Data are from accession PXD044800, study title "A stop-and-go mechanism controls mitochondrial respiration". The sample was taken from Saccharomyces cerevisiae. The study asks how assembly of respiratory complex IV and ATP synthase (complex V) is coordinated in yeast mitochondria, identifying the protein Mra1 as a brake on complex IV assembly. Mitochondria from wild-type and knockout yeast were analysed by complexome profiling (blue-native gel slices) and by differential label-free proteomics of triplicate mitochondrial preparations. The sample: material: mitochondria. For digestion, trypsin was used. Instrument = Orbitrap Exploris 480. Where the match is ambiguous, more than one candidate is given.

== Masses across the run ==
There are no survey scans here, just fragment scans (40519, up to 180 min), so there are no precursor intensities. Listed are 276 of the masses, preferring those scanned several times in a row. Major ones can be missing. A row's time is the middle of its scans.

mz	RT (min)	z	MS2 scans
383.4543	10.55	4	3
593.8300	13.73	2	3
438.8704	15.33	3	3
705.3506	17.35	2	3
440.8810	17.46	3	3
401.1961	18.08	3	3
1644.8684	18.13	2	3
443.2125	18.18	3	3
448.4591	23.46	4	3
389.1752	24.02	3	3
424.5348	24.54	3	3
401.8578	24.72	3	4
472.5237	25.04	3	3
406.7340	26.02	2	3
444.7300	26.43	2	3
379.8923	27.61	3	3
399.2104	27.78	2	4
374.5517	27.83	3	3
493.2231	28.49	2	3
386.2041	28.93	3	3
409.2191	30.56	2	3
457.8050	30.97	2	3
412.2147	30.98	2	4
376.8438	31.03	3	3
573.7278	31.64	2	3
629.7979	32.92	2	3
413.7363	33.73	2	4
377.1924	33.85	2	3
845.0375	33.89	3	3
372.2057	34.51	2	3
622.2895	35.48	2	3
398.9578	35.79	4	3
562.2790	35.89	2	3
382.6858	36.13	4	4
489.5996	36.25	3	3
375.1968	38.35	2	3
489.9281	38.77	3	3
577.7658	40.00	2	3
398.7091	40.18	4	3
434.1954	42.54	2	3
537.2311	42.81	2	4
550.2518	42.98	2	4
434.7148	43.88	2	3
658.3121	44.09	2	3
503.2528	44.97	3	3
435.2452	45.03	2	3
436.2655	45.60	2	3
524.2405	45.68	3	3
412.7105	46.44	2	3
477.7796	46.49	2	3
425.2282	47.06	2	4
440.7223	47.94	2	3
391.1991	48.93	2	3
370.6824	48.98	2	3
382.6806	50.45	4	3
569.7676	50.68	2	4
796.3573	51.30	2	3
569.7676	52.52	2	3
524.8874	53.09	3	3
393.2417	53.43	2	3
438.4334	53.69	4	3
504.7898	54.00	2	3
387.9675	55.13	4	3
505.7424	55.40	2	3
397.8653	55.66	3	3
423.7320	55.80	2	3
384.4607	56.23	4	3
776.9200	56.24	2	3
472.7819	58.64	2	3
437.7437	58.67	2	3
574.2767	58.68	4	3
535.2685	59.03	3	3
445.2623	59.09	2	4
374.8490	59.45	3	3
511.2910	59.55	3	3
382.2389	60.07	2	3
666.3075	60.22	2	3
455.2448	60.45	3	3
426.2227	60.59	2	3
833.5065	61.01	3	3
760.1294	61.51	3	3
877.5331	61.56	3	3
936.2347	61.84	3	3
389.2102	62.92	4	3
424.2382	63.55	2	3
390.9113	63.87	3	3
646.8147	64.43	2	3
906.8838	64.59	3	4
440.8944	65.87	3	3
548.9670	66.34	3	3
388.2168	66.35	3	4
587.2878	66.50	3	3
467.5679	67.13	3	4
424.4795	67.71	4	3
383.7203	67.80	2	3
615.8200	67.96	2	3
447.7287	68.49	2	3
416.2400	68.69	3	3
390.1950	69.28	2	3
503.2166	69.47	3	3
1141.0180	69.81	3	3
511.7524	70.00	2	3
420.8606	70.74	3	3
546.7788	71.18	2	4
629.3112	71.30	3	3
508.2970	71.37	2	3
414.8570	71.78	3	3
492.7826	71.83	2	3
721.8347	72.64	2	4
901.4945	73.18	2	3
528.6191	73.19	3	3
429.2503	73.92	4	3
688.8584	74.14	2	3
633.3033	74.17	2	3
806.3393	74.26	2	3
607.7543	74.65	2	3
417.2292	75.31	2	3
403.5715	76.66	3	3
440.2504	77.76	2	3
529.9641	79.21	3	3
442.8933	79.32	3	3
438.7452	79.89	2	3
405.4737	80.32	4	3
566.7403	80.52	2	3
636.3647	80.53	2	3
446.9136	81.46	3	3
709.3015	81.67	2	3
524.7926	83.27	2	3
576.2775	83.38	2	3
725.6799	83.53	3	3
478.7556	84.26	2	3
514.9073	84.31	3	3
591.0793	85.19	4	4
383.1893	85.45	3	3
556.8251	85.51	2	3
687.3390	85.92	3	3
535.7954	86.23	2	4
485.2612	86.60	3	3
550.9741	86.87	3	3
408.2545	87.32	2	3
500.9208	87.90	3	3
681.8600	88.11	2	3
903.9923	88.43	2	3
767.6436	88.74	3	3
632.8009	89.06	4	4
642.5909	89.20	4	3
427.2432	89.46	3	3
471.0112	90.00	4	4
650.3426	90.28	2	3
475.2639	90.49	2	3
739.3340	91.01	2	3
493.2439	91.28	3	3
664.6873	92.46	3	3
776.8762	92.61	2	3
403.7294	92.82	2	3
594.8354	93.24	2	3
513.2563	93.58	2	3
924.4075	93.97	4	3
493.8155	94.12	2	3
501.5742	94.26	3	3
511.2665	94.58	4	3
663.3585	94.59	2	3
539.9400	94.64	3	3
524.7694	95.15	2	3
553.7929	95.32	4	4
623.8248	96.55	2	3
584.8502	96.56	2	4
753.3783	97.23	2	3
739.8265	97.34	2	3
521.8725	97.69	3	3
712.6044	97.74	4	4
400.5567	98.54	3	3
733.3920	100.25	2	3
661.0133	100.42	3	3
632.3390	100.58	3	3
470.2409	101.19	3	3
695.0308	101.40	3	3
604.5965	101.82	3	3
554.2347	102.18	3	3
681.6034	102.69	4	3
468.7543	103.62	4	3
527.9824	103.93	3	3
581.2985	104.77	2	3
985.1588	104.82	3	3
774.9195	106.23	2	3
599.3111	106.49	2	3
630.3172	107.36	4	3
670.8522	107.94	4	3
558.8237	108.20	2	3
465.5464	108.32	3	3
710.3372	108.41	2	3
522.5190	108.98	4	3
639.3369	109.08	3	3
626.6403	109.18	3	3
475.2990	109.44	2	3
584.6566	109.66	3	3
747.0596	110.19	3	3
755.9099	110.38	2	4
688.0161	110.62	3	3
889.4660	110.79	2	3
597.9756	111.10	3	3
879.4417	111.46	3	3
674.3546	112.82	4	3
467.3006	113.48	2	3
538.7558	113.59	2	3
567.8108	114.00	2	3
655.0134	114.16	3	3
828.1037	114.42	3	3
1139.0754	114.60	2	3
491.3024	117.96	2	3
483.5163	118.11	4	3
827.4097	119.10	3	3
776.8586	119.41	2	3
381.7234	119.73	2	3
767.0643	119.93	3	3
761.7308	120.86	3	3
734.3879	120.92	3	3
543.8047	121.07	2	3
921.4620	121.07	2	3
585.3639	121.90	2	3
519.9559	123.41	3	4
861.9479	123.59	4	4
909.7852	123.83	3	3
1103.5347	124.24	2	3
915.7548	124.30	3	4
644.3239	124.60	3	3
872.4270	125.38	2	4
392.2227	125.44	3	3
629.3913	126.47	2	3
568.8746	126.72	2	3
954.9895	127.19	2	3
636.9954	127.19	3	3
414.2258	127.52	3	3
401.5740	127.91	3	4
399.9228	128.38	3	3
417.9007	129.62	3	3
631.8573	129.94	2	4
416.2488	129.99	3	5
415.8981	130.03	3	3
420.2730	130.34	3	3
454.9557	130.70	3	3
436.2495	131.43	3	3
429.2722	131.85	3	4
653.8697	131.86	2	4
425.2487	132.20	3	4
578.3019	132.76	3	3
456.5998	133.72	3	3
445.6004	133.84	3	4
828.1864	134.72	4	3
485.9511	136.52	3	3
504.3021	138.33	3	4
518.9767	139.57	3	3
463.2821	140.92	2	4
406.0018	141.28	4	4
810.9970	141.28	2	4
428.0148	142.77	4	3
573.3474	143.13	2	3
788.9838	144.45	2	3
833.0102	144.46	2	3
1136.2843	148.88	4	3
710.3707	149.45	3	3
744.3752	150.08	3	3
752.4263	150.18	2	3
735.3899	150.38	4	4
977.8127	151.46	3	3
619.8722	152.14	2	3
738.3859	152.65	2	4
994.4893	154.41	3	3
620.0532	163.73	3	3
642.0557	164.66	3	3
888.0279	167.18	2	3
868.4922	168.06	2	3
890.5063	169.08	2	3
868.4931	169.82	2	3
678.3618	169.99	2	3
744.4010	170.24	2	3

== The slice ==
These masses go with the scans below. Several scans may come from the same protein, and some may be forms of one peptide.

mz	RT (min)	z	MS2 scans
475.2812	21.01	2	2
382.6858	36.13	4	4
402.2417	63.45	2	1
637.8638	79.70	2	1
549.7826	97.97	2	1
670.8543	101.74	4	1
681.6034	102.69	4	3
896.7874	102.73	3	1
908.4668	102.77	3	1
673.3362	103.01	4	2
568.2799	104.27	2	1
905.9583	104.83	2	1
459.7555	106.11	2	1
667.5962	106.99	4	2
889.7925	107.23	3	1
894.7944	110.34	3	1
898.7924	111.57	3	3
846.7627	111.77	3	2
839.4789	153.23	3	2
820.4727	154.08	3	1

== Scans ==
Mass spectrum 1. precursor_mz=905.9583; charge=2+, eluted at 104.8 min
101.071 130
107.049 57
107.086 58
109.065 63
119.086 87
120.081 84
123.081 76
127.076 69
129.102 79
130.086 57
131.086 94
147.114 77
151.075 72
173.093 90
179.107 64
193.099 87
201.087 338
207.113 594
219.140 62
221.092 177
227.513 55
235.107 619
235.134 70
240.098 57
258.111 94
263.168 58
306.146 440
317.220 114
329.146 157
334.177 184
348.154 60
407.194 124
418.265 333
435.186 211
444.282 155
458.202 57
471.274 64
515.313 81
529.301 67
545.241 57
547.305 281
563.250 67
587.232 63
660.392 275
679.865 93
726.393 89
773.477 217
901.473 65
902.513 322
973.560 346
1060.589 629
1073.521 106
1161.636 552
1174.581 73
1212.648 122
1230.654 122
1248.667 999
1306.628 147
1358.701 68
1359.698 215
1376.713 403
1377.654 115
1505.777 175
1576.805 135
Peak identities: 101.071 -> imm. Q; 120.081 -> imm. F; 129.102 -> y1-H2O; 130.086 -> y1-NH3; 147.114 -> y1; 173.093 -> internal AE-CO; 201.087 -> internal AE; 207.113 -> a2; 235.107 -> b2; 240.098 -> internal EQ-H2O; 258.111 -> internal EQ; 306.146 -> b3; 317.220 -> y3; 329.146 -> internal AEQ; 348.154 -> internal FAE; 407.194 -> a4; 418.265 -> y4; 435.186 -> b4; 529.301 -> y5-H2O; 545.241 -> b5-H2O; 547.305 -> y5; 563.250 -> b5; 660.392 -> y6; 679.865 -> y13-H2O 2+; 773.477 -> y7; 902.513 -> y8; 973.560 -> y9; 1060.589 -> y10; 1161.636 -> y11; 1230.654 -> y12-H2O; 1248.667 -> y12; 1358.701 -> y13-H2O; 1359.698 -> y13-NH3; 1376.713 -> y13; 1505.777 -> y14; 1576.805 -> y15
ID: SFAEQSTSAEILETGIK [confident]
Protein: ATP synthase subunit beta, mitochondrial (ATP2, P00830)

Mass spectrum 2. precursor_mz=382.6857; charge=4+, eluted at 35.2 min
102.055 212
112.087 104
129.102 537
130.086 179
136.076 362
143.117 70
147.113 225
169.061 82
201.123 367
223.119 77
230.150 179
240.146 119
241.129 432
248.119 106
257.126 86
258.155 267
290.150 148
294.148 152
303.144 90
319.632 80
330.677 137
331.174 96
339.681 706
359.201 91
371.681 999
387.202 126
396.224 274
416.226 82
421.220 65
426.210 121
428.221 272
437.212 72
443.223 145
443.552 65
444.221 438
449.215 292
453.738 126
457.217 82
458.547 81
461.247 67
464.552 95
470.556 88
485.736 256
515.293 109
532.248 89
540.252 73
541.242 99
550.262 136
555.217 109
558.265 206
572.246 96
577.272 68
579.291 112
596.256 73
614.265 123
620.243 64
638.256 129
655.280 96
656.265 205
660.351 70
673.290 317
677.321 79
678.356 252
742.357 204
Peak identities: 102.055 -> imm. E; 112.087 -> imm. R-NH3; 129.102 -> y1-H2O; 130.086 -> y1-NH3; 136.076 -> imm. Y; 147.113 -> y1; 230.150 -> y2-CH4SO; 240.146 -> b2-H2O; 241.129 -> b2-NH3; 248.119 -> y5 3+; 258.155 -> b2; 290.150 -> y4 2+; 294.148 -> y2; 339.681 -> y5-CH4SO 2+; 359.201 -> a3; 371.681 -> y5 2+; 387.202 -> b3; 396.224 -> y6-CH4SO 2+; 416.226 -> a4; 426.210 -> b4-H2O; 428.221 -> y6 2+; 444.221 -> b4; 449.215 -> internal YRE; 453.738 -> y7-CH4SO 2+; 457.217 -> internal REGN; 485.736 -> y7 2+; 515.293 -> y4-CH4SO; 540.252 -> b5-H2O; 541.242 -> b5-NH3; 558.265 -> b5; 579.291 -> y4; 655.280 -> b6-H2O; 656.265 -> b6-NH3; 673.290 -> b6; 678.356 -> y5-CH4SO; 742.357 -> y5
ID: TREGNDLYREM[+15.9949]K [confident]
Protein: ATP synthase subunit beta, mitochondrial (ATP2, P00830)

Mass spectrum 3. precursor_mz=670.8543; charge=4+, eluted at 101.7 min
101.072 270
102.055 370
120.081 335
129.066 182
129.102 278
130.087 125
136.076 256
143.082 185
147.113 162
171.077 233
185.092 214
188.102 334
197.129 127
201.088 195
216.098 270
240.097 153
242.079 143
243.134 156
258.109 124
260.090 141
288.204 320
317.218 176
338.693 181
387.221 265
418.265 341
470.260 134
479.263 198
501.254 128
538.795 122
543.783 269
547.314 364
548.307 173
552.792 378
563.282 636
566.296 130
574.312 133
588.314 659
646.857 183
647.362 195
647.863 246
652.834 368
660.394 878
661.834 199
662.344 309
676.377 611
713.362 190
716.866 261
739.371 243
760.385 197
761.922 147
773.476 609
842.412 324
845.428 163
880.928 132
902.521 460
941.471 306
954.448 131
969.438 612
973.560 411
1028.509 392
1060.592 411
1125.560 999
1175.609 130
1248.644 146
Peak identities: none
ID: none found

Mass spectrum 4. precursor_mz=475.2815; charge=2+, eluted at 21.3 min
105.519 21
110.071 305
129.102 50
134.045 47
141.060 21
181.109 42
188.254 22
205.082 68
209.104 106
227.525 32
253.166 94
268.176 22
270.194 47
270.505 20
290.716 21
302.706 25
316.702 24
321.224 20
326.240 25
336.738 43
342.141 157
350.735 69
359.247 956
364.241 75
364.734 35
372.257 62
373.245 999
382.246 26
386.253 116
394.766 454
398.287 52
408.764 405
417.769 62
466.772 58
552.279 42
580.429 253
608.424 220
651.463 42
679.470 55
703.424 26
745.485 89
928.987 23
Peak identities: 110.071 -> imm. H; 134.045 -> y1; 181.109 -> internal HA-CO; 205.082 -> y2; 209.104 -> internal HA; 253.166 -> b2-NH3; 270.194 -> b2; 342.141 -> y3; 364.241 -> b6-H2O 2+; 364.734 -> b6-NH3 2+; 373.245 -> b6 2+; 398.287 -> b3; 408.764 -> b7 2+; 466.772 -> precursor-NH3 2+; 552.279 -> y5; 580.429 -> a5; 608.424 -> b5; 745.485 -> b6
ID: LRKPIHAD [confident]
Protein: ATP synthase subunit beta, mitochondrial (ATP2, P00830)

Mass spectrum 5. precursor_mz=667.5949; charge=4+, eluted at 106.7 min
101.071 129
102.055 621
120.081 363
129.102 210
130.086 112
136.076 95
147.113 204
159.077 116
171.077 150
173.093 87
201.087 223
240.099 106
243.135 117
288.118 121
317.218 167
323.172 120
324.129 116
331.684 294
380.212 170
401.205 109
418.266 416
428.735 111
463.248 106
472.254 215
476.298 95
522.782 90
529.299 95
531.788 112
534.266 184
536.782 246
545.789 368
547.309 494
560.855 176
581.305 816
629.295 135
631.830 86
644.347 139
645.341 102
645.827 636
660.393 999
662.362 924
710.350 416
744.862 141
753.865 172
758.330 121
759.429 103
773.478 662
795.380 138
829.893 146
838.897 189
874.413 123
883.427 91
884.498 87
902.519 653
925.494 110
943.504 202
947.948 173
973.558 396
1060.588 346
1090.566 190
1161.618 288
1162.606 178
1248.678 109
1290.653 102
Relative to scan 1, the neutral mass is about 856.45 Da heavier. The peaks in common include that scan's y4, y5, y6, y7, y8, y9, y10 and y12.
Peak identities: 102.055 -> imm. E; 120.081 -> imm. F; 129.102 -> y1-H2O; 130.086 -> y1-NH3; 147.113 -> y1; 159.077 -> internal SA; 173.093 -> internal AE-CO; 201.087 -> internal AE; 243.135 -> internal EI; 288.118 -> internal SAE; 317.218 -> y3; 323.172 -> b6-NH3 2+; 324.129 -> internal HAD; 331.684 -> b6 2+; 380.212 -> b7 2+; 401.205 -> internal SAEI; 418.266 -> y4; 428.735 -> b8 2+; 463.248 -> b9-H2O 2+; 472.254 -> b9 2+; 476.298 -> b4; 529.299 -> y5-H2O; 534.266 -> internal PIHAD; 536.782 -> b10-H2O 2+; 545.789 -> b10 2+; 547.309 -> y5; 581.305 -> b11 2+; 629.295 -> internal PPSFAE; 644.347 -> b6-H2O; 645.341 -> b6-NH3; 645.827 -> b12 2+; 660.393 -> y6; 662.362 -> b6; 710.350 -> b13 2+; 744.862 -> b14-H2O 2+; 753.865 -> b14 2+; 773.478 -> y7; 795.380 -> b15-H2O 2+; 838.897 -> b16-H2O 2+; 874.413 -> b17-H2O 2+; 883.427 -> b17 2+; 902.519 -> y8; 925.494 -> b9-H2O; 943.504 -> b9; 947.948 -> b18 2+; 973.558 -> y9; 1060.588 -> y10; 1090.566 -> b10; 1248.678 -> y12; 1290.653 -> b12
ID: KPIHADPPSFAEQ[+0.9840]STSAEILETGIK [confident]
Protein: ATP synthase subunit beta, mitochondrial (ATP2, P00830)

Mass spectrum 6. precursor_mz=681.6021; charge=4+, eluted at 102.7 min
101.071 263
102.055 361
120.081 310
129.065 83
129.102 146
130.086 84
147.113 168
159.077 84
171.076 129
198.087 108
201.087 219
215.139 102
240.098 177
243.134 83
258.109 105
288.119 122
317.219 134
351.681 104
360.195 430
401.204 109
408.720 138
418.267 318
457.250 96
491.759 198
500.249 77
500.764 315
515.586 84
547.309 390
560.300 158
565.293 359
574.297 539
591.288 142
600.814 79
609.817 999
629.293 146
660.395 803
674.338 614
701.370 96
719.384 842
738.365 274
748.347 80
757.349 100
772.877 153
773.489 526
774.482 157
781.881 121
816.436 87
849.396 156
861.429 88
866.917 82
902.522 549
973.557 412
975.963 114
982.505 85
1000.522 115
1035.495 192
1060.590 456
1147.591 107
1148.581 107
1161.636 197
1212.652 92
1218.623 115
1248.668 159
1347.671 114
Peak identities: 101.071 -> imm. Q; 102.055 -> imm. E; 120.081 -> imm. F; 129.102 -> y1-H2O; 130.086 -> y1-NH3; 147.113 -> y1; 159.077 -> internal SA; 201.087 -> internal AE; 215.139 -> internal EI-CO; 240.098 -> internal EQ-H2O; 243.134 -> internal EI; 258.109 -> internal EQ; 288.119 -> internal SAE; 317.219 -> y3; 351.681 -> b6-NH3 2+; 360.195 -> b6 2+; 401.204 -> internal SAEI; 408.720 -> b7 2+; 418.267 -> y4; 457.250 -> b8 2+; 491.759 -> b9-H2O 2+; 500.249 -> internal PPSFA; 500.764 -> b9 2+; 547.309 -> y5; 565.293 -> b10-H2O 2+; 574.297 -> b10 2+; 591.288 -> internal PIH[+57.0215]AD; 600.814 -> b11-H2O 2+; 609.817 -> b11 2+; 629.293 -> internal PPSFAE; 660.395 -> y6; 674.338 -> b12 2+; 701.370 -> b6-H2O; 719.384 -> b6; 738.365 -> b13 2+; 772.877 -> b14-H2O 2+; 781.881 -> b14 2+; 816.436 -> b7; 866.917 -> b16-H2O 2+; 902.522 -> y8; 973.557 -> y9; 975.963 -> b18 2+; 982.505 -> b9-H2O; 1000.522 -> b9; 1060.590 -> y10; 1147.591 -> b10; 1161.636 -> y11; 1218.623 -> b11; 1248.668 -> y12; 1347.671 -> b12
ID: KPIH[+57.0215]ADPPSFAEQSTSAEILETGIK [tentative] / KPIHAD[+57.0215]PPSFAEQSTSAEILETGIK [doubtful] / K[+57.0215]PIHADPPSFAEQSTSAEILETGIK [doubtful]
Protein: ATP synthase subunit beta, mitochondrial (ATP2, P00830), if the peptide is right

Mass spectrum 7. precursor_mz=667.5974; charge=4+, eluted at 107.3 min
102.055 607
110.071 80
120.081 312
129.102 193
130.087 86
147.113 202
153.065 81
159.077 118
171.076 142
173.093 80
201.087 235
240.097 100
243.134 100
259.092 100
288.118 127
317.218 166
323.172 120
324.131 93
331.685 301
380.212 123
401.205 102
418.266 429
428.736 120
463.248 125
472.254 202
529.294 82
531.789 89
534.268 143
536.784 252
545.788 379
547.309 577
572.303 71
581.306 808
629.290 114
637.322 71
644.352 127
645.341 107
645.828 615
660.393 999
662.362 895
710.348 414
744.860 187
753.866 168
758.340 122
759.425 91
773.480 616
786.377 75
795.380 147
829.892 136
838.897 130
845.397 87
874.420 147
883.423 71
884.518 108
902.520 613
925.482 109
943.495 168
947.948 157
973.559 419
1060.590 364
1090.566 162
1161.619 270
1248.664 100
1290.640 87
Same precursor as scan 5. Recurring here: that scan's y4, y5, y6, y7, y8, y9, y10 and y12.
Peak identities: 102.055 -> imm. E; 110.071 -> imm. H; 120.081 -> imm. F; 129.102 -> y1-H2O; 130.087 -> y1-NH3; 147.113 -> y1; 159.077 -> internal SA; 173.093 -> internal AE-CO; 201.087 -> internal AE; 243.134 -> internal EI; 259.092 -> internal EQ[+0.9840]; 288.118 -> internal SAE; 317.218 -> y3; 323.172 -> b6-NH3 2+; 324.131 -> internal HAD; 331.685 -> b6 2+; 380.212 -> b7 2+; 401.205 -> internal SAEI; 418.266 -> y4; 428.736 -> b8 2+; 463.248 -> b9-H2O 2+; 472.254 -> b9 2+; 529.294 -> y5-H2O; 534.268 -> internal PIHAD; 536.784 -> b10-H2O 2+; 545.788 -> b10 2+; 547.309 -> y5; 572.303 -> b11-H2O 2+; 581.306 -> b11 2+; 629.290 -> internal PPSFAE; 644.352 -> b6-H2O; 645.341 -> b6-NH3; 645.828 -> b12 2+; 660.393 -> y6; 662.362 -> b6; 710.348 -> b13 2+; 744.860 -> b14-H2O 2+; 753.866 -> b14 2+; 773.480 -> y7; 795.380 -> b15-H2O 2+; 838.897 -> b16-H2O 2+; 874.420 -> b17-H2O 2+; 883.423 -> b17 2+; 884.518 -> y8-H2O; 902.520 -> y8; 925.482 -> b9-H2O; 943.495 -> b9; 947.948 -> b18 2+; 973.559 -> y9; 1060.590 -> y10; 1090.566 -> b10; 1248.664 -> y12; 1290.640 -> b12
ID: KPIHADPPSFAEQ[+0.9840]STSAEILETGIK [leaning] / KPIHADPPSFAEQSTSAEILETGIK at M+1 [doubtful]
Protein: ATP synthase subunit beta, mitochondrial (ATP2, P00830)

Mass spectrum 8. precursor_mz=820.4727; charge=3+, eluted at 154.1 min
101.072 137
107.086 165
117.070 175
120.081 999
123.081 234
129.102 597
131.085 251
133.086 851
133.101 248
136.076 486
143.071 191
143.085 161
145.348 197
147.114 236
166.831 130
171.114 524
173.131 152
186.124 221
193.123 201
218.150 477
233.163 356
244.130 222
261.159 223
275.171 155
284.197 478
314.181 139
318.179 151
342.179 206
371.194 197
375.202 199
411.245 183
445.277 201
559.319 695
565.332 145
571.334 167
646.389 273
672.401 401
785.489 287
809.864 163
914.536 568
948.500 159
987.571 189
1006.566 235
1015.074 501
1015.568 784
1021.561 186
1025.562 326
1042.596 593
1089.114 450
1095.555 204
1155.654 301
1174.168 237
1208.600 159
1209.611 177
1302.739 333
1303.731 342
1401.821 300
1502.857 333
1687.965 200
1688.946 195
Peak identities: 101.072 -> imm. Q; 120.081 -> imm. F; 129.102 -> y1-H2O; 147.114 -> y1; 171.114 -> b2; 186.124 -> internal GK; 218.150 -> y2; 233.163 -> internal LF-CO; 261.159 -> internal LF; 284.197 -> b3; 318.179 -> internal GLF; 342.179 -> internal INN; 371.194 -> internal IQE; 375.202 -> internal GLFG; 445.277 -> y4; 559.319 -> y5; 672.401 -> y6; 785.489 -> y7; 914.536 -> y8; 1006.566 -> y20-NH3 2+; 1015.074 -> y20 2+; 1015.568 -> y20 2+ M+1; 1025.562 -> y9-NH3; 1042.596 -> y9; 1155.654 -> y10; 1302.739 -> y11; 1303.731 -> y11 M+1; 1401.821 -> y12; 1502.857 -> y13; 1687.965 -> y15
ID: IGLFGGAGVGKTVFIQELINNIAK [confident]
Protein: ATP synthase subunit beta, mitochondrial (ATP2, P00830)

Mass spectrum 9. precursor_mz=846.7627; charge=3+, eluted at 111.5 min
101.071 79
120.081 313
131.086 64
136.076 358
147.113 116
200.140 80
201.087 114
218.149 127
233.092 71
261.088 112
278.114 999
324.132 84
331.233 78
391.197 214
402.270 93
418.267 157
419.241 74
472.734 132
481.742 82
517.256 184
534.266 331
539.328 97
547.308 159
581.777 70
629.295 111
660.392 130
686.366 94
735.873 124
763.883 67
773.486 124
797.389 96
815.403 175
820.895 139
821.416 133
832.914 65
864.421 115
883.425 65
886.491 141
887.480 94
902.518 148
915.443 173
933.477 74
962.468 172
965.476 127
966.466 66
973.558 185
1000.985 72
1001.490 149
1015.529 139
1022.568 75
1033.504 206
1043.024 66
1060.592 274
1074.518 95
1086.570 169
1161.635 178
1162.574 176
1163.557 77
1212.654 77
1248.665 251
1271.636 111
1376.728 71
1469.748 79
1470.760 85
Relative to scan 1, the neutral mass is about 727.36 Da heavier. Shared peaks include that scan's y6, y7, y8, y9, y10, y11, y12 and y13. Shifted by that mass: scan 1's b2 to 962.468 (b9 here), b3 to 1033.504 (b10 here), b4 to 1162.574 (b11 here).
Peak identities: 101.071 -> imm. Q; 120.081 -> imm. F; 147.113 -> y1; 201.087 -> internal AE; 324.132 -> internal HAD; 418.267 -> y4; 419.241 -> b4; 472.734 -> b9-H2O 2+; 481.742 -> b9 2+; 517.256 -> b10 2+; 534.266 -> b5; 547.308 -> y5; 581.777 -> b11 2+; 629.295 -> internal PPSFAE; 660.392 -> y6; 773.486 -> y7; 797.389 -> b8-H2O; 815.403 -> b8; 902.518 -> y8; 962.468 -> b9; 973.558 -> y9; 1033.504 -> b10; 1060.592 -> y10; 1161.635 -> y11; 1162.574 -> b11; 1248.665 -> y12; 1376.728 -> y13
ID: PIHADPPSFAEQSTSAEILETGIK [confident]
Protein: ATP synthase subunit beta, mitochondrial (ATP2, P00830)

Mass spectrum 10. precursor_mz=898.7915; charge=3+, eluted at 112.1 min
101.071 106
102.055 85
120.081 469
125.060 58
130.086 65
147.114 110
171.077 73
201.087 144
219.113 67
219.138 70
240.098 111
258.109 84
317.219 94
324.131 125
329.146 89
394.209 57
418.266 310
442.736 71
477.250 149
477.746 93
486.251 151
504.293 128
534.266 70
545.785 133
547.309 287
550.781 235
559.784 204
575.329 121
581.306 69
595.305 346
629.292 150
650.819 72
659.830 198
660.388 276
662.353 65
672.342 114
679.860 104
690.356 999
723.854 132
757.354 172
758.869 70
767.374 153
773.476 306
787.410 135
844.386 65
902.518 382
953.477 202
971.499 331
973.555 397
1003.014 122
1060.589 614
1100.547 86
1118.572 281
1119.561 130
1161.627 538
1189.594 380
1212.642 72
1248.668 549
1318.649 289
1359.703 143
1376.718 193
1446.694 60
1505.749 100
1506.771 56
Against scan 5, the neutral mass is about 27.00 Da heavier. The peaks in common include scan 5's y4, y5, y6, y7, y8, y9, y10 and y12. Moved by the same mass, divided by the ion's charge: scan 5's b13 2+ to 723.854, b14 2+ to 767.374.
Peak identities: 101.071 -> imm. Q; 102.055 -> imm. E; 120.081 -> imm. F; 130.086 -> y1-NH3; 147.114 -> y1; 201.087 -> internal AE; 219.113 -> internal FA; 240.098 -> internal EQ-H2O; 258.109 -> internal EQ; 317.219 -> y3; 324.131 -> internal HAD; 329.146 -> internal AEQ; 394.209 -> b7 2+; 418.266 -> y4; 442.736 -> b8 2+; 477.250 -> b9-H2O 2+; 486.251 -> b9 2+; 504.293 -> b4; 534.266 -> internal PIHAD; 547.309 -> y5; 550.781 -> b10-H2O 2+; 559.784 -> b10 2+; 575.329 -> b5; 595.305 -> b11 2+; 629.292 -> internal PPSFAE; 650.819 -> b12-H2O 2+; 659.830 -> b12 2+; 660.388 -> y6; 672.342 -> b6-H2O; 679.860 -> y13-H2O 2+; 690.356 -> b6; 723.854 -> b13 2+; 767.374 -> b14 2+; 773.476 -> y7; 787.410 -> b7; 902.518 -> y8; 953.477 -> b9-H2O; 971.499 -> b9; 973.555 -> y9; 1003.014 -> y19 2+; 1060.589 -> y10; 1100.547 -> b10-H2O; 1118.572 -> b10; 1161.627 -> y11; 1189.594 -> b11; 1248.668 -> y12; 1318.649 -> b12; 1359.703 -> y13-NH3; 1376.718 -> y13; 1446.694 -> b13
ID: [+27.9949]-KPIHADPPSFAEQSTSAEILETGIK [leaning] / K[+27.9949]PIHADPPSFAEQSTSAEILETGIK [doubtful]
Protein: ATP synthase subunit beta, mitochondrial (ATP2, P00830)

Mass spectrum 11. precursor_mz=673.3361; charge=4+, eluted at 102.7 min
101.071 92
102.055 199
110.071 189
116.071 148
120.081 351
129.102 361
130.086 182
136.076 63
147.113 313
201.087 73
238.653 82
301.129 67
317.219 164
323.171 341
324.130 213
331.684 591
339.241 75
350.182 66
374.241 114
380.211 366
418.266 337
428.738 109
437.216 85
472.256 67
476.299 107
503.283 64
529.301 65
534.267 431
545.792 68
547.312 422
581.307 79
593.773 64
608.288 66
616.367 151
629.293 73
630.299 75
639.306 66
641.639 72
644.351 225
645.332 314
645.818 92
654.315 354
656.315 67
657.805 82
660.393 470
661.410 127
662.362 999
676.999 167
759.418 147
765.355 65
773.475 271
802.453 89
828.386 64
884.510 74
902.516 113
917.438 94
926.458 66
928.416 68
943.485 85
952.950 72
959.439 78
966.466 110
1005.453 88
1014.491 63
Compared with scan 5, this peptide measures about 22.96 Da heavier. Shared peaks include that scan's b11 2+, y1, y3, y4, y5, y6, y7 and y8. Moved by the same mass, divided by the ion's charge: scan 5's b14 2+ to 765.355, b18 2+ to 959.439.
Peak identities: 101.071 -> imm. Q; 102.055 -> imm. E; 110.071 -> imm. H; 120.081 -> imm. F; 129.102 -> y1-H2O; 130.086 -> y1-NH3; 147.113 -> y1; 201.087 -> internal AE; 238.653 -> b4 2+; 317.219 -> y3; 323.171 -> b6-NH3 2+; 324.130 -> internal HAD; 331.684 -> b6 2+; 339.241 -> b3; 380.211 -> b7 2+; 418.266 -> y4; 428.738 -> b8 2+; 437.216 -> internal IHAD; 472.256 -> b9 2+; 476.299 -> b4; 529.301 -> y5-H2O; 534.267 -> internal PIHAD; 545.792 -> b10 2+; 547.312 -> y5; 581.307 -> b11 2+; 644.351 -> b6-H2O; 645.332 -> b6-NH3; 657.805 -> b12 2+; 660.393 -> y6; 662.362 -> b6; 759.418 -> b7; 765.355 -> b14 2+; 773.475 -> y7; 884.510 -> y8-H2O; 902.516 -> y8; 926.458 -> b9-NH3; 943.485 -> b9; 959.439 -> b18 2+; 966.466 -> y18 2+
ID: KPIHADPPSFAEQSTSAEILETGIK, carrying an aluminium ion in place of three protons (+23.958 Da) at an undetermined site [fairly confident]
Protein: ATP synthase subunit beta, mitochondrial (ATP2, P00830)

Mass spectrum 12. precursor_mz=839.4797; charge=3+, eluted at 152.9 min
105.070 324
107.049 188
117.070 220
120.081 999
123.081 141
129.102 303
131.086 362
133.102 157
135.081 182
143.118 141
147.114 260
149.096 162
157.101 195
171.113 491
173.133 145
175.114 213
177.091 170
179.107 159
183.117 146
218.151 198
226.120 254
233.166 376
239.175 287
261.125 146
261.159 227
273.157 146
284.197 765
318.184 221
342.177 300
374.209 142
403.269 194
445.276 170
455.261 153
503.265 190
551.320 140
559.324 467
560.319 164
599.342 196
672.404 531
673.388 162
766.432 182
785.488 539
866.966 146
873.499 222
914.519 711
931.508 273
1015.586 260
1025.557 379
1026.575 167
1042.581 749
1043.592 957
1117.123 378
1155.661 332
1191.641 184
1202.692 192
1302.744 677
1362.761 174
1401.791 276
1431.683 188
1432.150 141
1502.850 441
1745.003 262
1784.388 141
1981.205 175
Relative to scan 8, this peptide measures about 57.02 Da heavier. Recurring here: that scan's y6, y7, y8, y9, y10, y11, y12 and y13. Shifted by that mass, divided by the ion's charge: scan 8's y15 to 1745.003, y20 2+ to 1043.592.
Peak identities: 120.081 -> imm. F; 129.102 -> y1-H2O; 143.118 -> a2; 147.114 -> y1; 171.113 -> b2; 218.151 -> y2; 233.166 -> internal LF-CO; 261.159 -> internal LF; 284.197 -> b3; 318.184 -> internal GLF; 342.177 -> internal INN; 445.276 -> y4; 455.261 -> internal LINN; 559.324 -> y5; 599.342 -> b13-NH3 2+; 672.404 -> y6; 785.488 -> y7; 914.519 -> y8; 1025.557 -> y9-NH3; 1042.581 -> y9; 1043.592 -> y20 2+; 1117.123 -> y21 2+; 1155.661 -> y10; 1302.744 -> y11; 1401.791 -> y12; 1502.850 -> y13; 1745.003 -> y15
ID: IGLFGGAGVGK[+57.0215]TVFIQELINNIAK [leaning]
Protein: ATP synthase subunit beta, mitochondrial (ATP2, P00830), if the peptide is right

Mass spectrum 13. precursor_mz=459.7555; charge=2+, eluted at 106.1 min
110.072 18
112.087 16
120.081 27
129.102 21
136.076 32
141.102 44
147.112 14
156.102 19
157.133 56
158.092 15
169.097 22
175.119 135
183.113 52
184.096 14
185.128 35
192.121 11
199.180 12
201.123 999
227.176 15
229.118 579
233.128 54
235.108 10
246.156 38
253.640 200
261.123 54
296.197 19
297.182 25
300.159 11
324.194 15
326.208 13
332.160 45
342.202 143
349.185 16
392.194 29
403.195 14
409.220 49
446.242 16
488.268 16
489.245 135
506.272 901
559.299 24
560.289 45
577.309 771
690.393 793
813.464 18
Peak identities: 112.087 -> imm. R-NH3; 136.076 -> imm. Y; 141.102 -> internal AP-CO; 157.133 -> internal LA-CO; 158.092 -> y1-NH3; 169.097 -> internal AP; 175.119 -> y1; 185.128 -> internal LA; 199.180 -> internal LL-CO; 201.123 -> a2; 227.176 -> internal LL; 229.118 -> b2; 233.128 -> internal PY-CO; 235.108 -> internal YA; 246.156 -> y2; 253.640 -> y4 2+; 261.123 -> internal PY; 324.194 -> b3-H2O; 332.160 -> internal APY; 342.202 -> b3; 392.194 -> y3-NH3; 403.195 -> internal APYA; 409.220 -> y3; 489.245 -> y4-NH3; 506.272 -> y4; 577.309 -> y5; 690.393 -> y6
ID: DLLAPYAR [confident]
Protein: ATP synthase subunit beta, mitochondrial (ATP2, P00830)

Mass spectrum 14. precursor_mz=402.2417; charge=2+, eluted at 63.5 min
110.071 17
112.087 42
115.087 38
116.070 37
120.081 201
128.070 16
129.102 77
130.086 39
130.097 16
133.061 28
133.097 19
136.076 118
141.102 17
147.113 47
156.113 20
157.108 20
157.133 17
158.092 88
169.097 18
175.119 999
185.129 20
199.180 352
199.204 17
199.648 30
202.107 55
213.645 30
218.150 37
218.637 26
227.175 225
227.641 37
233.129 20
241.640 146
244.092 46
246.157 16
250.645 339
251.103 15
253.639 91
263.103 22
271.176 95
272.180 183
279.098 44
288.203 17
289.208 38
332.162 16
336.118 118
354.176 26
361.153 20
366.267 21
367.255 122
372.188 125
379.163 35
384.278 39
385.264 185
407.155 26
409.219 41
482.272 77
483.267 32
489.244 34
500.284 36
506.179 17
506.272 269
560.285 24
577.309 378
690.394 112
Compared with scan 13, this peptide measures about 115.03 Da lighter. Shared peaks include that scan's y1, y2, y3, y4, y4 2+, y5 and y6. Shifted by that mass: that scan's b3 to 227.175 (b2 here).
Peak identities: 112.087 -> imm. R-NH3; 136.076 -> imm. Y; 141.102 -> internal AP-CO; 157.108 -> y1-H2O; 157.133 -> internal LA-CO; 158.092 -> y1-NH3; 169.097 -> internal AP; 175.119 -> y1; 185.129 -> internal LA; 199.180 -> a2; 227.175 -> b2; 246.157 -> y2; 253.639 -> y4 2+; 332.162 -> internal APY; 409.219 -> y3; 489.244 -> y4-NH3; 506.272 -> y4; 560.285 -> y5-NH3; 577.309 -> y5; 690.394 -> y6
ID: LLAPYAR [confident]
Protein: ATP synthase subunit beta, mitochondrial (ATP2, P00830)

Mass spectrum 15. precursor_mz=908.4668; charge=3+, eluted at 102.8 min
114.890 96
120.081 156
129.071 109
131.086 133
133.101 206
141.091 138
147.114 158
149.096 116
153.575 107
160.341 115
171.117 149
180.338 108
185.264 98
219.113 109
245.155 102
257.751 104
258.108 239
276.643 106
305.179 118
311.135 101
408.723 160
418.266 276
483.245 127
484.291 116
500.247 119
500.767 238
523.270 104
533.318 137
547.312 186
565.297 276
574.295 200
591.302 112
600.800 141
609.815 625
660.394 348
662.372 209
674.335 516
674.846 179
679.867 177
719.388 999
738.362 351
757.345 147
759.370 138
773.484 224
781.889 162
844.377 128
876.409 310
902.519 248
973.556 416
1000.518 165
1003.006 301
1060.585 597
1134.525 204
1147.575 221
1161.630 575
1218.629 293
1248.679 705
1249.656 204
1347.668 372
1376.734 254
Against scan 11, this peptide measures about 33.06 Da heavier. Shared peaks include that scan's y1, y4, y5, y6, y7 and y8. Shifted by that mass, divided by the ion's charge: that scan's b12 2+ to 674.335, b14 2+ to 781.889.
Peak identities: 120.081 -> imm. F; 147.114 -> y1; 219.113 -> internal FA; 258.108 -> internal EQ; 408.723 -> b7 2+; 418.266 -> y4; 500.247 -> internal PPSFA; 500.767 -> b9 2+; 533.318 -> b4; 547.312 -> y5; 565.297 -> b10-H2O 2+; 574.295 -> b10 2+; 600.800 -> b11-H2O 2+; 609.815 -> b11 2+; 660.394 -> y6; 674.335 -> b12 2+; 679.867 -> y13-H2O 2+; 719.388 -> b6; 738.362 -> b13 2+; 773.484 -> y7; 781.889 -> b14 2+; 902.519 -> y8; 973.556 -> y9; 1000.518 -> b9; 1003.006 -> y19 2+; 1060.585 -> y10; 1147.575 -> b10; 1161.630 -> y11; 1218.629 -> b11; 1248.679 -> y12; 1347.668 -> b12; 1376.734 -> y13
ID: [+57.0215]-KPIHADPPSFAEQSTSAEILETGIK [leaning] / K[+57.0215]PIHADPPSFAEQSTSAEILETGIK [doubtful]
Protein: ATP synthase subunit beta, mitochondrial (ATP2, P00830), if the peptide is right

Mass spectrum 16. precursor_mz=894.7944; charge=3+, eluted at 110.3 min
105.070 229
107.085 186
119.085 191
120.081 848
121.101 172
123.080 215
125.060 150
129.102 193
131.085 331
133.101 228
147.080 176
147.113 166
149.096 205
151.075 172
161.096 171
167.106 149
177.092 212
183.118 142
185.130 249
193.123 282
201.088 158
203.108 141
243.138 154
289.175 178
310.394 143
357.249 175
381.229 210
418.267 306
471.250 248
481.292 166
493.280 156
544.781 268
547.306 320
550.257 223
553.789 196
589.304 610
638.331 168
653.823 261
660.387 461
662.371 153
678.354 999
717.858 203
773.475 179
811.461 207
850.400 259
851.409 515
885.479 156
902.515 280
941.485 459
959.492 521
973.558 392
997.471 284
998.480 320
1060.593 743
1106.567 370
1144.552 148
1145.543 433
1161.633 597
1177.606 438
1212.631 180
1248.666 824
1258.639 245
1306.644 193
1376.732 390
Peak identities: 105.070 -> b2-NH3 2+; 120.081 -> imm. F; 129.102 -> y1-H2O; 147.113 -> y1; 201.088 -> internal AE; 418.267 -> y4; 471.250 -> b9-H2O 2+; 544.781 -> b10-H2O 2+; 547.306 -> y5; 553.789 -> b10 2+; 589.304 -> b11 2+; 653.823 -> b12 2+; 660.387 -> y6; 678.354 -> b6; 717.858 -> b13 2+; 773.475 -> y7; 885.479 -> y8-NH3; 902.515 -> y8; 941.485 -> b9-H2O; 959.492 -> b9; 973.558 -> y9; 1060.593 -> y10; 1106.567 -> b10; 1161.633 -> y11; 1177.606 -> b11; 1248.666 -> y12; 1306.644 -> b12; 1376.732 -> y13
ID: KPIH[+15.9949]ADPPSFAEQSTSAEILETGIK [tentative] / KP[+15.9949]IHADPPSFAEQSTSAEILETGIK [doubtful]
Protein: ATP synthase subunit beta, mitochondrial (ATP2, P00830), if the peptide is right

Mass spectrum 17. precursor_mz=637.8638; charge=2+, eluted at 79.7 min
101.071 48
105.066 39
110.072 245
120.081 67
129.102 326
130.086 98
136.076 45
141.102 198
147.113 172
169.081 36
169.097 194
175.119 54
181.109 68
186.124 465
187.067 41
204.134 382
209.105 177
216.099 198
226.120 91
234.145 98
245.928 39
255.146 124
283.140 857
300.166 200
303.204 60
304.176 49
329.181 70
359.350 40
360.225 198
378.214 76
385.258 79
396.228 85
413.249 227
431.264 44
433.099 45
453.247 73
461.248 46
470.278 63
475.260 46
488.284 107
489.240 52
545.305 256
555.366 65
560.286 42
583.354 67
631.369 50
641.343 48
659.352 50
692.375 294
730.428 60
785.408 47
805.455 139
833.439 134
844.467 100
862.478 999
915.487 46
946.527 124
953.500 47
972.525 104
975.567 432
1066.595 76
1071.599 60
Peak identities: 120.081 -> imm. F; 129.102 -> y1-H2O; 130.086 -> y1-NH3; 147.113 -> y1; 186.124 -> y2-H2O; 204.134 -> y2; 283.140 -> b3-NH3; 300.166 -> b3; 303.204 -> y3; 360.225 -> y4; 385.258 -> a4; 396.228 -> b4-NH3; 413.249 -> b4; 431.264 -> y5; 453.247 -> b5-NH3; 470.278 -> b5; 488.284 -> y6; 545.305 -> y7; 583.354 -> b6; 692.375 -> y8; 730.428 -> b7; 805.455 -> y9; 844.467 -> b9; 862.478 -> y10; 972.525 -> b11; 975.567 -> y11; 1071.599 -> b12
ID: GGK[+57.0215]IGLFGGAGVGK [tentative] / [+57.0215]-GGKIGLFGGAGVGK [doubtful]
Protein: ATP synthase subunit beta, mitochondrial (ATP2, P00830), if the peptide is right

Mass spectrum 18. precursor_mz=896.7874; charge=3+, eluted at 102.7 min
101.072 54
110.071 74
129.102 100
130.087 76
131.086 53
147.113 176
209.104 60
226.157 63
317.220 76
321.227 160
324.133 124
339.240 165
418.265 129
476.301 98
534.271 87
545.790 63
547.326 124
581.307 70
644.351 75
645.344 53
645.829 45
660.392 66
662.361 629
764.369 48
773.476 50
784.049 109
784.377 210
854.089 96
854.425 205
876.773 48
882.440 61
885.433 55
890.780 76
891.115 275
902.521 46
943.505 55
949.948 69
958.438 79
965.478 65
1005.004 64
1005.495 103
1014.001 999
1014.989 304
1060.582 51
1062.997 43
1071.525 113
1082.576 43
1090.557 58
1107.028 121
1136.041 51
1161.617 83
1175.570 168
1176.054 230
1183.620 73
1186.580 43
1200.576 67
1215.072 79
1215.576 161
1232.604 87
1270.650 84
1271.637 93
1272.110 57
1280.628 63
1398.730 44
Compared with scan 11, the neutral mass is about 1.97 Da lighter. The peaks in common include scan 11's b9, b10 2+, b11 2+, y1, y3, y4, y6 and y7. Shifted by that mass, divided by the ion's charge: that scan's b18 2+ to 958.438, y18 2+ to 965.478.
Peak identities: 101.072 -> imm. Q; 110.071 -> imm. H; 129.102 -> y1-H2O; 130.087 -> y1-NH3; 147.113 -> y1; 209.104 -> internal HA; 226.157 -> b2; 317.220 -> y3; 321.227 -> b3-H2O; 324.133 -> internal HAD; 339.240 -> b3; 418.265 -> y4; 476.301 -> b4; 534.271 -> internal PIHAD; 545.790 -> b10 2+; 547.326 -> b5; 581.307 -> b11 2+; 644.351 -> b6-H2O; 645.344 -> b6-NH3; 645.829 -> b12 2+; 660.392 -> y6; 662.361 -> b6; 764.369 -> y14 2+; 773.476 -> y7; 784.049 -> y22 3+; 784.377 -> y22 3+ M+1; 854.089 -> y24 3+; 854.425 -> y24 3+ M+1; 890.780 -> precursor-H2O 3+; 891.115 -> precursor-NH3 3+; 943.505 -> b9; 949.948 -> b18-NH3 2+; 958.438 -> b18 2+; 965.478 -> y18 2+; 1005.004 -> y19-H2O 2+; 1005.495 -> y19-NH3 2+; 1014.001 -> y19 2+; 1014.989 -> b19 2+; 1062.997 -> b20-NH3 2+; 1071.525 -> b20 2+; 1082.576 -> y10; 1090.557 -> b10; 1107.028 -> y21 2+; 1136.041 -> b21 2+; 1161.617 -> b11; 1175.570 -> y22 2+; 1183.620 -> y11; 1186.580 -> b22 2+; 1215.072 -> b23 2+; 1215.576 -> b23 2+ M+1; 1270.650 -> y12; 1271.637 -> b24 2+; 1272.110 -> y24-NH3 2+; 1280.628 -> y24 2+; 1398.730 -> y13
ID: KPIHADPPSFAEQSTSAEILETGIK with a sodium ion in place of a proton (+21.982 Da) (unlocalised) [fairly confident]
Protein: ATP synthase subunit beta, mitochondrial (ATP2, P00830)

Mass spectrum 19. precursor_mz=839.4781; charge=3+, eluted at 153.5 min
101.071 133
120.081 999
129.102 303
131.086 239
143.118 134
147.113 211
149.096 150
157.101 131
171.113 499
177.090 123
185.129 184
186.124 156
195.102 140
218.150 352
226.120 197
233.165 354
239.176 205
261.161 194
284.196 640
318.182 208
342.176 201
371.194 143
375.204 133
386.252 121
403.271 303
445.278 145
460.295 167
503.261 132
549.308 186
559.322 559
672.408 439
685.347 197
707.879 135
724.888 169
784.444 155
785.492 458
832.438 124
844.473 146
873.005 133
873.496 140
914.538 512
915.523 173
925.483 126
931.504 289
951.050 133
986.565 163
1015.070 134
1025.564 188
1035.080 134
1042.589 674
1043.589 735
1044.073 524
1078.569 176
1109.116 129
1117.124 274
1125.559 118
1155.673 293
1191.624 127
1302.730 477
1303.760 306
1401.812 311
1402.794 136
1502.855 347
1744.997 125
Compared with scan 8, the neutral mass is about 57.02 Da heavier. The peaks in common include that scan's y6, y7, y8, y9, y10, y11, y12 and y13. Shifted by that mass, divided by the ion's charge: scan 8's y15 to 1744.997, y20 2+ to 1043.589.
Peak identities: 101.071 -> imm. Q; 120.081 -> imm. F; 129.102 -> y1-H2O; 143.118 -> a2; 147.113 -> y1; 171.113 -> b2; 185.129 -> internal IA; 218.150 -> y2; 233.165 -> internal LF-CO; 261.161 -> internal LF; 284.196 -> b3; 318.182 -> internal GLF; 342.176 -> internal INN; 371.194 -> internal IQE; 375.204 -> internal GLFG; 445.278 -> y4; 549.308 -> b12-H2O 2+; 559.322 -> y5; 672.408 -> y6; 785.492 -> y7; 873.005 -> y15 2+; 914.538 -> y8; 951.050 -> y17 2+; 986.565 -> y18 2+; 1015.070 -> y19 2+; 1025.564 -> y9-NH3; 1035.080 -> y20-NH3 2+; 1042.589 -> y9; 1043.589 -> y20 2+; 1117.124 -> y21 2+; 1155.673 -> y10; 1302.730 -> y11; 1401.812 -> y12; 1502.855 -> y13; 1744.997 -> y15
ID: IGLFGGAGVGK[+57.0215]TVFIQELINNIAK [leaning]
Protein: ATP synthase subunit beta, mitochondrial (ATP2, P00830), if the peptide is right

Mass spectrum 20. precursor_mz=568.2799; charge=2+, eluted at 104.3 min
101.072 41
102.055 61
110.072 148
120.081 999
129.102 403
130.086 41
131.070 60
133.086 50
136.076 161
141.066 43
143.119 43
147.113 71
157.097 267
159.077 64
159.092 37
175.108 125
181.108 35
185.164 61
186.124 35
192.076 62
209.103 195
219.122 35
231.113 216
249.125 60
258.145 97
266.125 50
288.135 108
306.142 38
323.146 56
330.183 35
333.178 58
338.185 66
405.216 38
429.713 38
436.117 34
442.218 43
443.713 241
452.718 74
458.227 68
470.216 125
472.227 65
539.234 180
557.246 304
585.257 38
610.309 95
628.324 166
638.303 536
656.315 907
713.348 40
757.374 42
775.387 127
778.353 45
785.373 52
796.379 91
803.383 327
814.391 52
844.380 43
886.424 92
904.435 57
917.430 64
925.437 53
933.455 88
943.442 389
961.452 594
Peak identities: 110.072 -> imm. H; 120.081 -> imm. F; 141.066 -> internal TG-H2O; 157.097 -> y2-H2O; 159.077 -> internal TG; 175.108 -> y2; 181.108 -> a2; 209.103 -> b2; 231.113 -> internal FT-H2O; 249.125 -> internal FT; 258.145 -> internal TGV; 266.125 -> b3; 288.135 -> internal FTG-H2O; 306.142 -> internal FTG; 323.146 -> b4; 333.178 -> y4; 405.216 -> internal VFTG; 442.218 -> a5; 443.713 -> b9-H2O 2+; 452.718 -> b9 2+; 470.216 -> b5; 472.227 -> b10-H2O 2+; 539.234 -> b6-H2O; 557.246 -> b6; 628.324 -> a7; 638.303 -> b7-H2O; 656.315 -> b7; 775.387 -> a8; 785.373 -> b8-H2O; 803.383 -> b8; 886.424 -> b9-H2O; 904.435 -> b9; 933.455 -> a10; 943.442 -> b10-H2O; 961.452 -> b10
ID: AHGGFSVFTGVG [confident]
Protein: ATP synthase subunit beta, mitochondrial (ATP2, P00830)

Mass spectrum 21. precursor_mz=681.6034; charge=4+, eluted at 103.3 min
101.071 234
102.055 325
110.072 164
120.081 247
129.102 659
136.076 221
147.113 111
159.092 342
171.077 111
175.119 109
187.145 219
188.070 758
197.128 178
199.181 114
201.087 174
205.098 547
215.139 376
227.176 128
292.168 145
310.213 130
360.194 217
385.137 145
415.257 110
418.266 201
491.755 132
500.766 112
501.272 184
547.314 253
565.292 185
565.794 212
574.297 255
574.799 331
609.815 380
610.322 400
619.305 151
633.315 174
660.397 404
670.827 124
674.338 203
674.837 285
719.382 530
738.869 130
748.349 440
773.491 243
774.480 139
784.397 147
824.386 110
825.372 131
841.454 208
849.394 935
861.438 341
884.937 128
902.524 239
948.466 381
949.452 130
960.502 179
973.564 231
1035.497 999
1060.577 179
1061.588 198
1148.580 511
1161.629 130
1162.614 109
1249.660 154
Peak identities: 101.071 -> imm. Q; 102.055 -> imm. E; 110.072 -> imm. H; 120.081 -> imm. F; 129.102 -> y1-H2O; 147.113 -> y1; 360.194 -> b6 2+; 418.266 -> y4; 491.755 -> b9-H2O 2+; 500.766 -> b9 2+; 547.314 -> y5; 565.292 -> b10-H2O 2+; 565.794 -> b10-NH3 2+; 574.297 -> b10 2+; 574.799 -> b10 2+ M+1; 609.815 -> b11 2+; 610.322 -> b11 2+ M+1; 660.397 -> y6; 674.338 -> b12 2+; 674.837 -> b12 2+ M+1; 719.382 -> b6; 773.491 -> y7; 902.524 -> y8; 973.564 -> y9; 1060.577 -> y10; 1061.588 -> y10 M+1; 1161.629 -> y11
ID: KPIH[+57.0215]ADPPSFAEQSTSAEILETGIK [tentative] / KPIHAD[+57.0215]PPSFAEQSTSAEILETGIK [doubtful] / K[+57.0215]PIHADPPSFAEQSTSAEILETGIK [doubtful]
Protein: ATP synthase subunit beta, mitochondrial (ATP2, P00830), if the peptide is right

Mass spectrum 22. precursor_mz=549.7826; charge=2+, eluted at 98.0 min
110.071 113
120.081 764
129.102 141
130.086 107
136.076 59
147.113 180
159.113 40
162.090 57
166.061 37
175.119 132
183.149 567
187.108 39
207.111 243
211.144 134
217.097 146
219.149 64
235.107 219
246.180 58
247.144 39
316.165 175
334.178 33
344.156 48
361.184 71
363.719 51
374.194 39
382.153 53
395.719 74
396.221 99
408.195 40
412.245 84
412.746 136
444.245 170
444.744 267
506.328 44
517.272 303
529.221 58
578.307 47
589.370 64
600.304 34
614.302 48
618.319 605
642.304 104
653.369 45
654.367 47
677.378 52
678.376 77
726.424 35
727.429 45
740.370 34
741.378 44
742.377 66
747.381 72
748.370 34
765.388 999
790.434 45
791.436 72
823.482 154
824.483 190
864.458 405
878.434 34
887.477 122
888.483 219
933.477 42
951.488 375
Peak identities: 120.081 -> imm. F; 159.113 -> internal SV-CO; 175.119 -> y1; 187.108 -> internal SV; 207.111 -> a2; 217.097 -> b2-H2O; 219.149 -> internal VF-CO; 235.107 -> b2; 247.144 -> internal VF; 316.165 -> b3-H2O; 334.178 -> b3; 344.156 -> y3-NH3; 361.184 -> y3; 374.194 -> y7-H2O 2+; 517.272 -> y5; 600.304 -> y6-H2O; 618.319 -> y6; 747.381 -> y7-H2O; 765.388 -> y7; 864.458 -> y8; 933.477 -> y9-H2O; 951.488 -> y9
ID: FSVFTGVGER [confident]
Protein: ATP synthase subunit beta, mitochondrial (ATP2, P00830)

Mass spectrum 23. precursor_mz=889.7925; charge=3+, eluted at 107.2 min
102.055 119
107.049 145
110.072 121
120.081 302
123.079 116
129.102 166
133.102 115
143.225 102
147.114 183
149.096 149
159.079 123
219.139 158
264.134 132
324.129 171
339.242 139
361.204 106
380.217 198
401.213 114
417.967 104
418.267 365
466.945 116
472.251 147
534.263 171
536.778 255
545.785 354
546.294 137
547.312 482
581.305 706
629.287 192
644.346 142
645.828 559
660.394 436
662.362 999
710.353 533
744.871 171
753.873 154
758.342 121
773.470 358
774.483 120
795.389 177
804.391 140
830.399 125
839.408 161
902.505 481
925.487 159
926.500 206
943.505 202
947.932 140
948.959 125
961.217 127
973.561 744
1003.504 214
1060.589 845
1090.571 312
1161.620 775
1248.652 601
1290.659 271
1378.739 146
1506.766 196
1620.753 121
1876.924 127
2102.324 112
Same neutral mass as scan 5, in a different charge state. The peaks in common include that scan's y4, y5, y6, y7, y8, y9, y10 and y12.
Peak identities: 102.055 -> imm. E; 110.072 -> imm. H; 120.081 -> imm. F; 129.102 -> y1-H2O; 147.114 -> y1; 159.079 -> internal SA; 324.129 -> internal HAD; 339.242 -> b3; 380.217 -> b7 2+; 418.267 -> y4; 472.251 -> b9 2+; 536.778 -> b10-H2O 2+; 545.785 -> b10 2+; 547.312 -> y5; 581.305 -> b11 2+; 644.346 -> b6-H2O; 645.828 -> b12 2+; 660.394 -> y6; 662.362 -> b6; 710.353 -> b13 2+; 744.871 -> b14-H2O 2+; 753.873 -> b14 2+; 773.470 -> y7; 795.389 -> b15-H2O 2+; 804.391 -> b15 2+; 839.408 -> b16-NH3 2+; 902.505 -> y8; 925.487 -> b9-H2O; 943.505 -> b9; 947.932 -> b18 2+; 973.561 -> y9; 1003.504 -> y19 2+; 1060.589 -> y10; 1090.571 -> b10; 1161.620 -> b11; 1248.652 -> y12; 1290.659 -> b12; 1506.766 -> y14
ID: KPIHADPPSFAEQ[+0.9840]STSAEILETGIK [confident]
Protein: ATP synthase subunit beta, mitochondrial (ATP2, P00830)

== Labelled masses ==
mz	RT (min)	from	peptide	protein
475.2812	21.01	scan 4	LRKPIHAD	ATP2
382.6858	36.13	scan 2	TREGNDLYREM[+15.9949]K	ATP2
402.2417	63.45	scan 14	LLAPYAR	ATP2
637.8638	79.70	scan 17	GGK[+57.0215]IGLFGGAGVGK (only a guess)	ATP2, if the peptide is right
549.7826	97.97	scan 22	FSVFTGVGER	ATP2
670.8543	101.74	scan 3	unlabelled	-
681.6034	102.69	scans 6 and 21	KPIH[+57.0215]ADPPSFAEQSTSAEILETGIK (only a guess)	ATP2, if the peptide is right
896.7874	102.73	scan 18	KPIHADPPSFAEQSTSAEILETGIK, carrying a sodium ion in place of a proton (+21.982 Da) at an undetermined site	ATP2
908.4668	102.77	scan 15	[+57.0215]-KPIHADPPSFAEQSTSAEILETGIK (uncertain)	ATP2, if the peptide is right
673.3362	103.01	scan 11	KPIHADPPSFAEQSTSAEILETGIK with an aluminium ion in place of three protons (+23.958 Da); the site is not settled	ATP2
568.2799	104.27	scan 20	AHGGFSVFTGVG	ATP2
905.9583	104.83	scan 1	SFAEQSTSAEILETGIK	ATP2
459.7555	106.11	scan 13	DLLAPYAR	ATP2
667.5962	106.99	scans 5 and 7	KPIHADPPSFAEQ[+0.9840]STSAEILETGIK	ATP2
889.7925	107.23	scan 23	KPIHADPPSFAEQ[+0.9840]STSAEILETGIK	ATP2
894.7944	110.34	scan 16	KPIH[+15.9949]ADPPSFAEQSTSAEILETGIK (only a guess)	ATP2, if the peptide is right
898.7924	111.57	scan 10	[+27.9949]-KPIHADPPSFAEQSTSAEILETGIK (site uncertain)	ATP2
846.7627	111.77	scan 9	PIHADPPSFAEQSTSAEILETGIK	ATP2
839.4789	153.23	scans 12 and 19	IGLFGGAGVGK[+57.0215]TVFIQELINNIAK (uncertain)	ATP2, if the peptide is right
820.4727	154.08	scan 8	IGLFGGAGVGKTVFIQELINNIAK	ATP2

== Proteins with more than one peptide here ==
- Scans 1, 2, 4, 5, 7, 8, 9, 10, 11, 13, 14, 18, 20, 22 and 23: 10 peptides of ATP synthase subunit beta, mitochondrial (ATP2, P00830). These scans cover residues 146-172, 175-182 and 186-235 of its 511 residues. Scans 6, 12, 15, 16, 17, 19 and 21 may belong here too.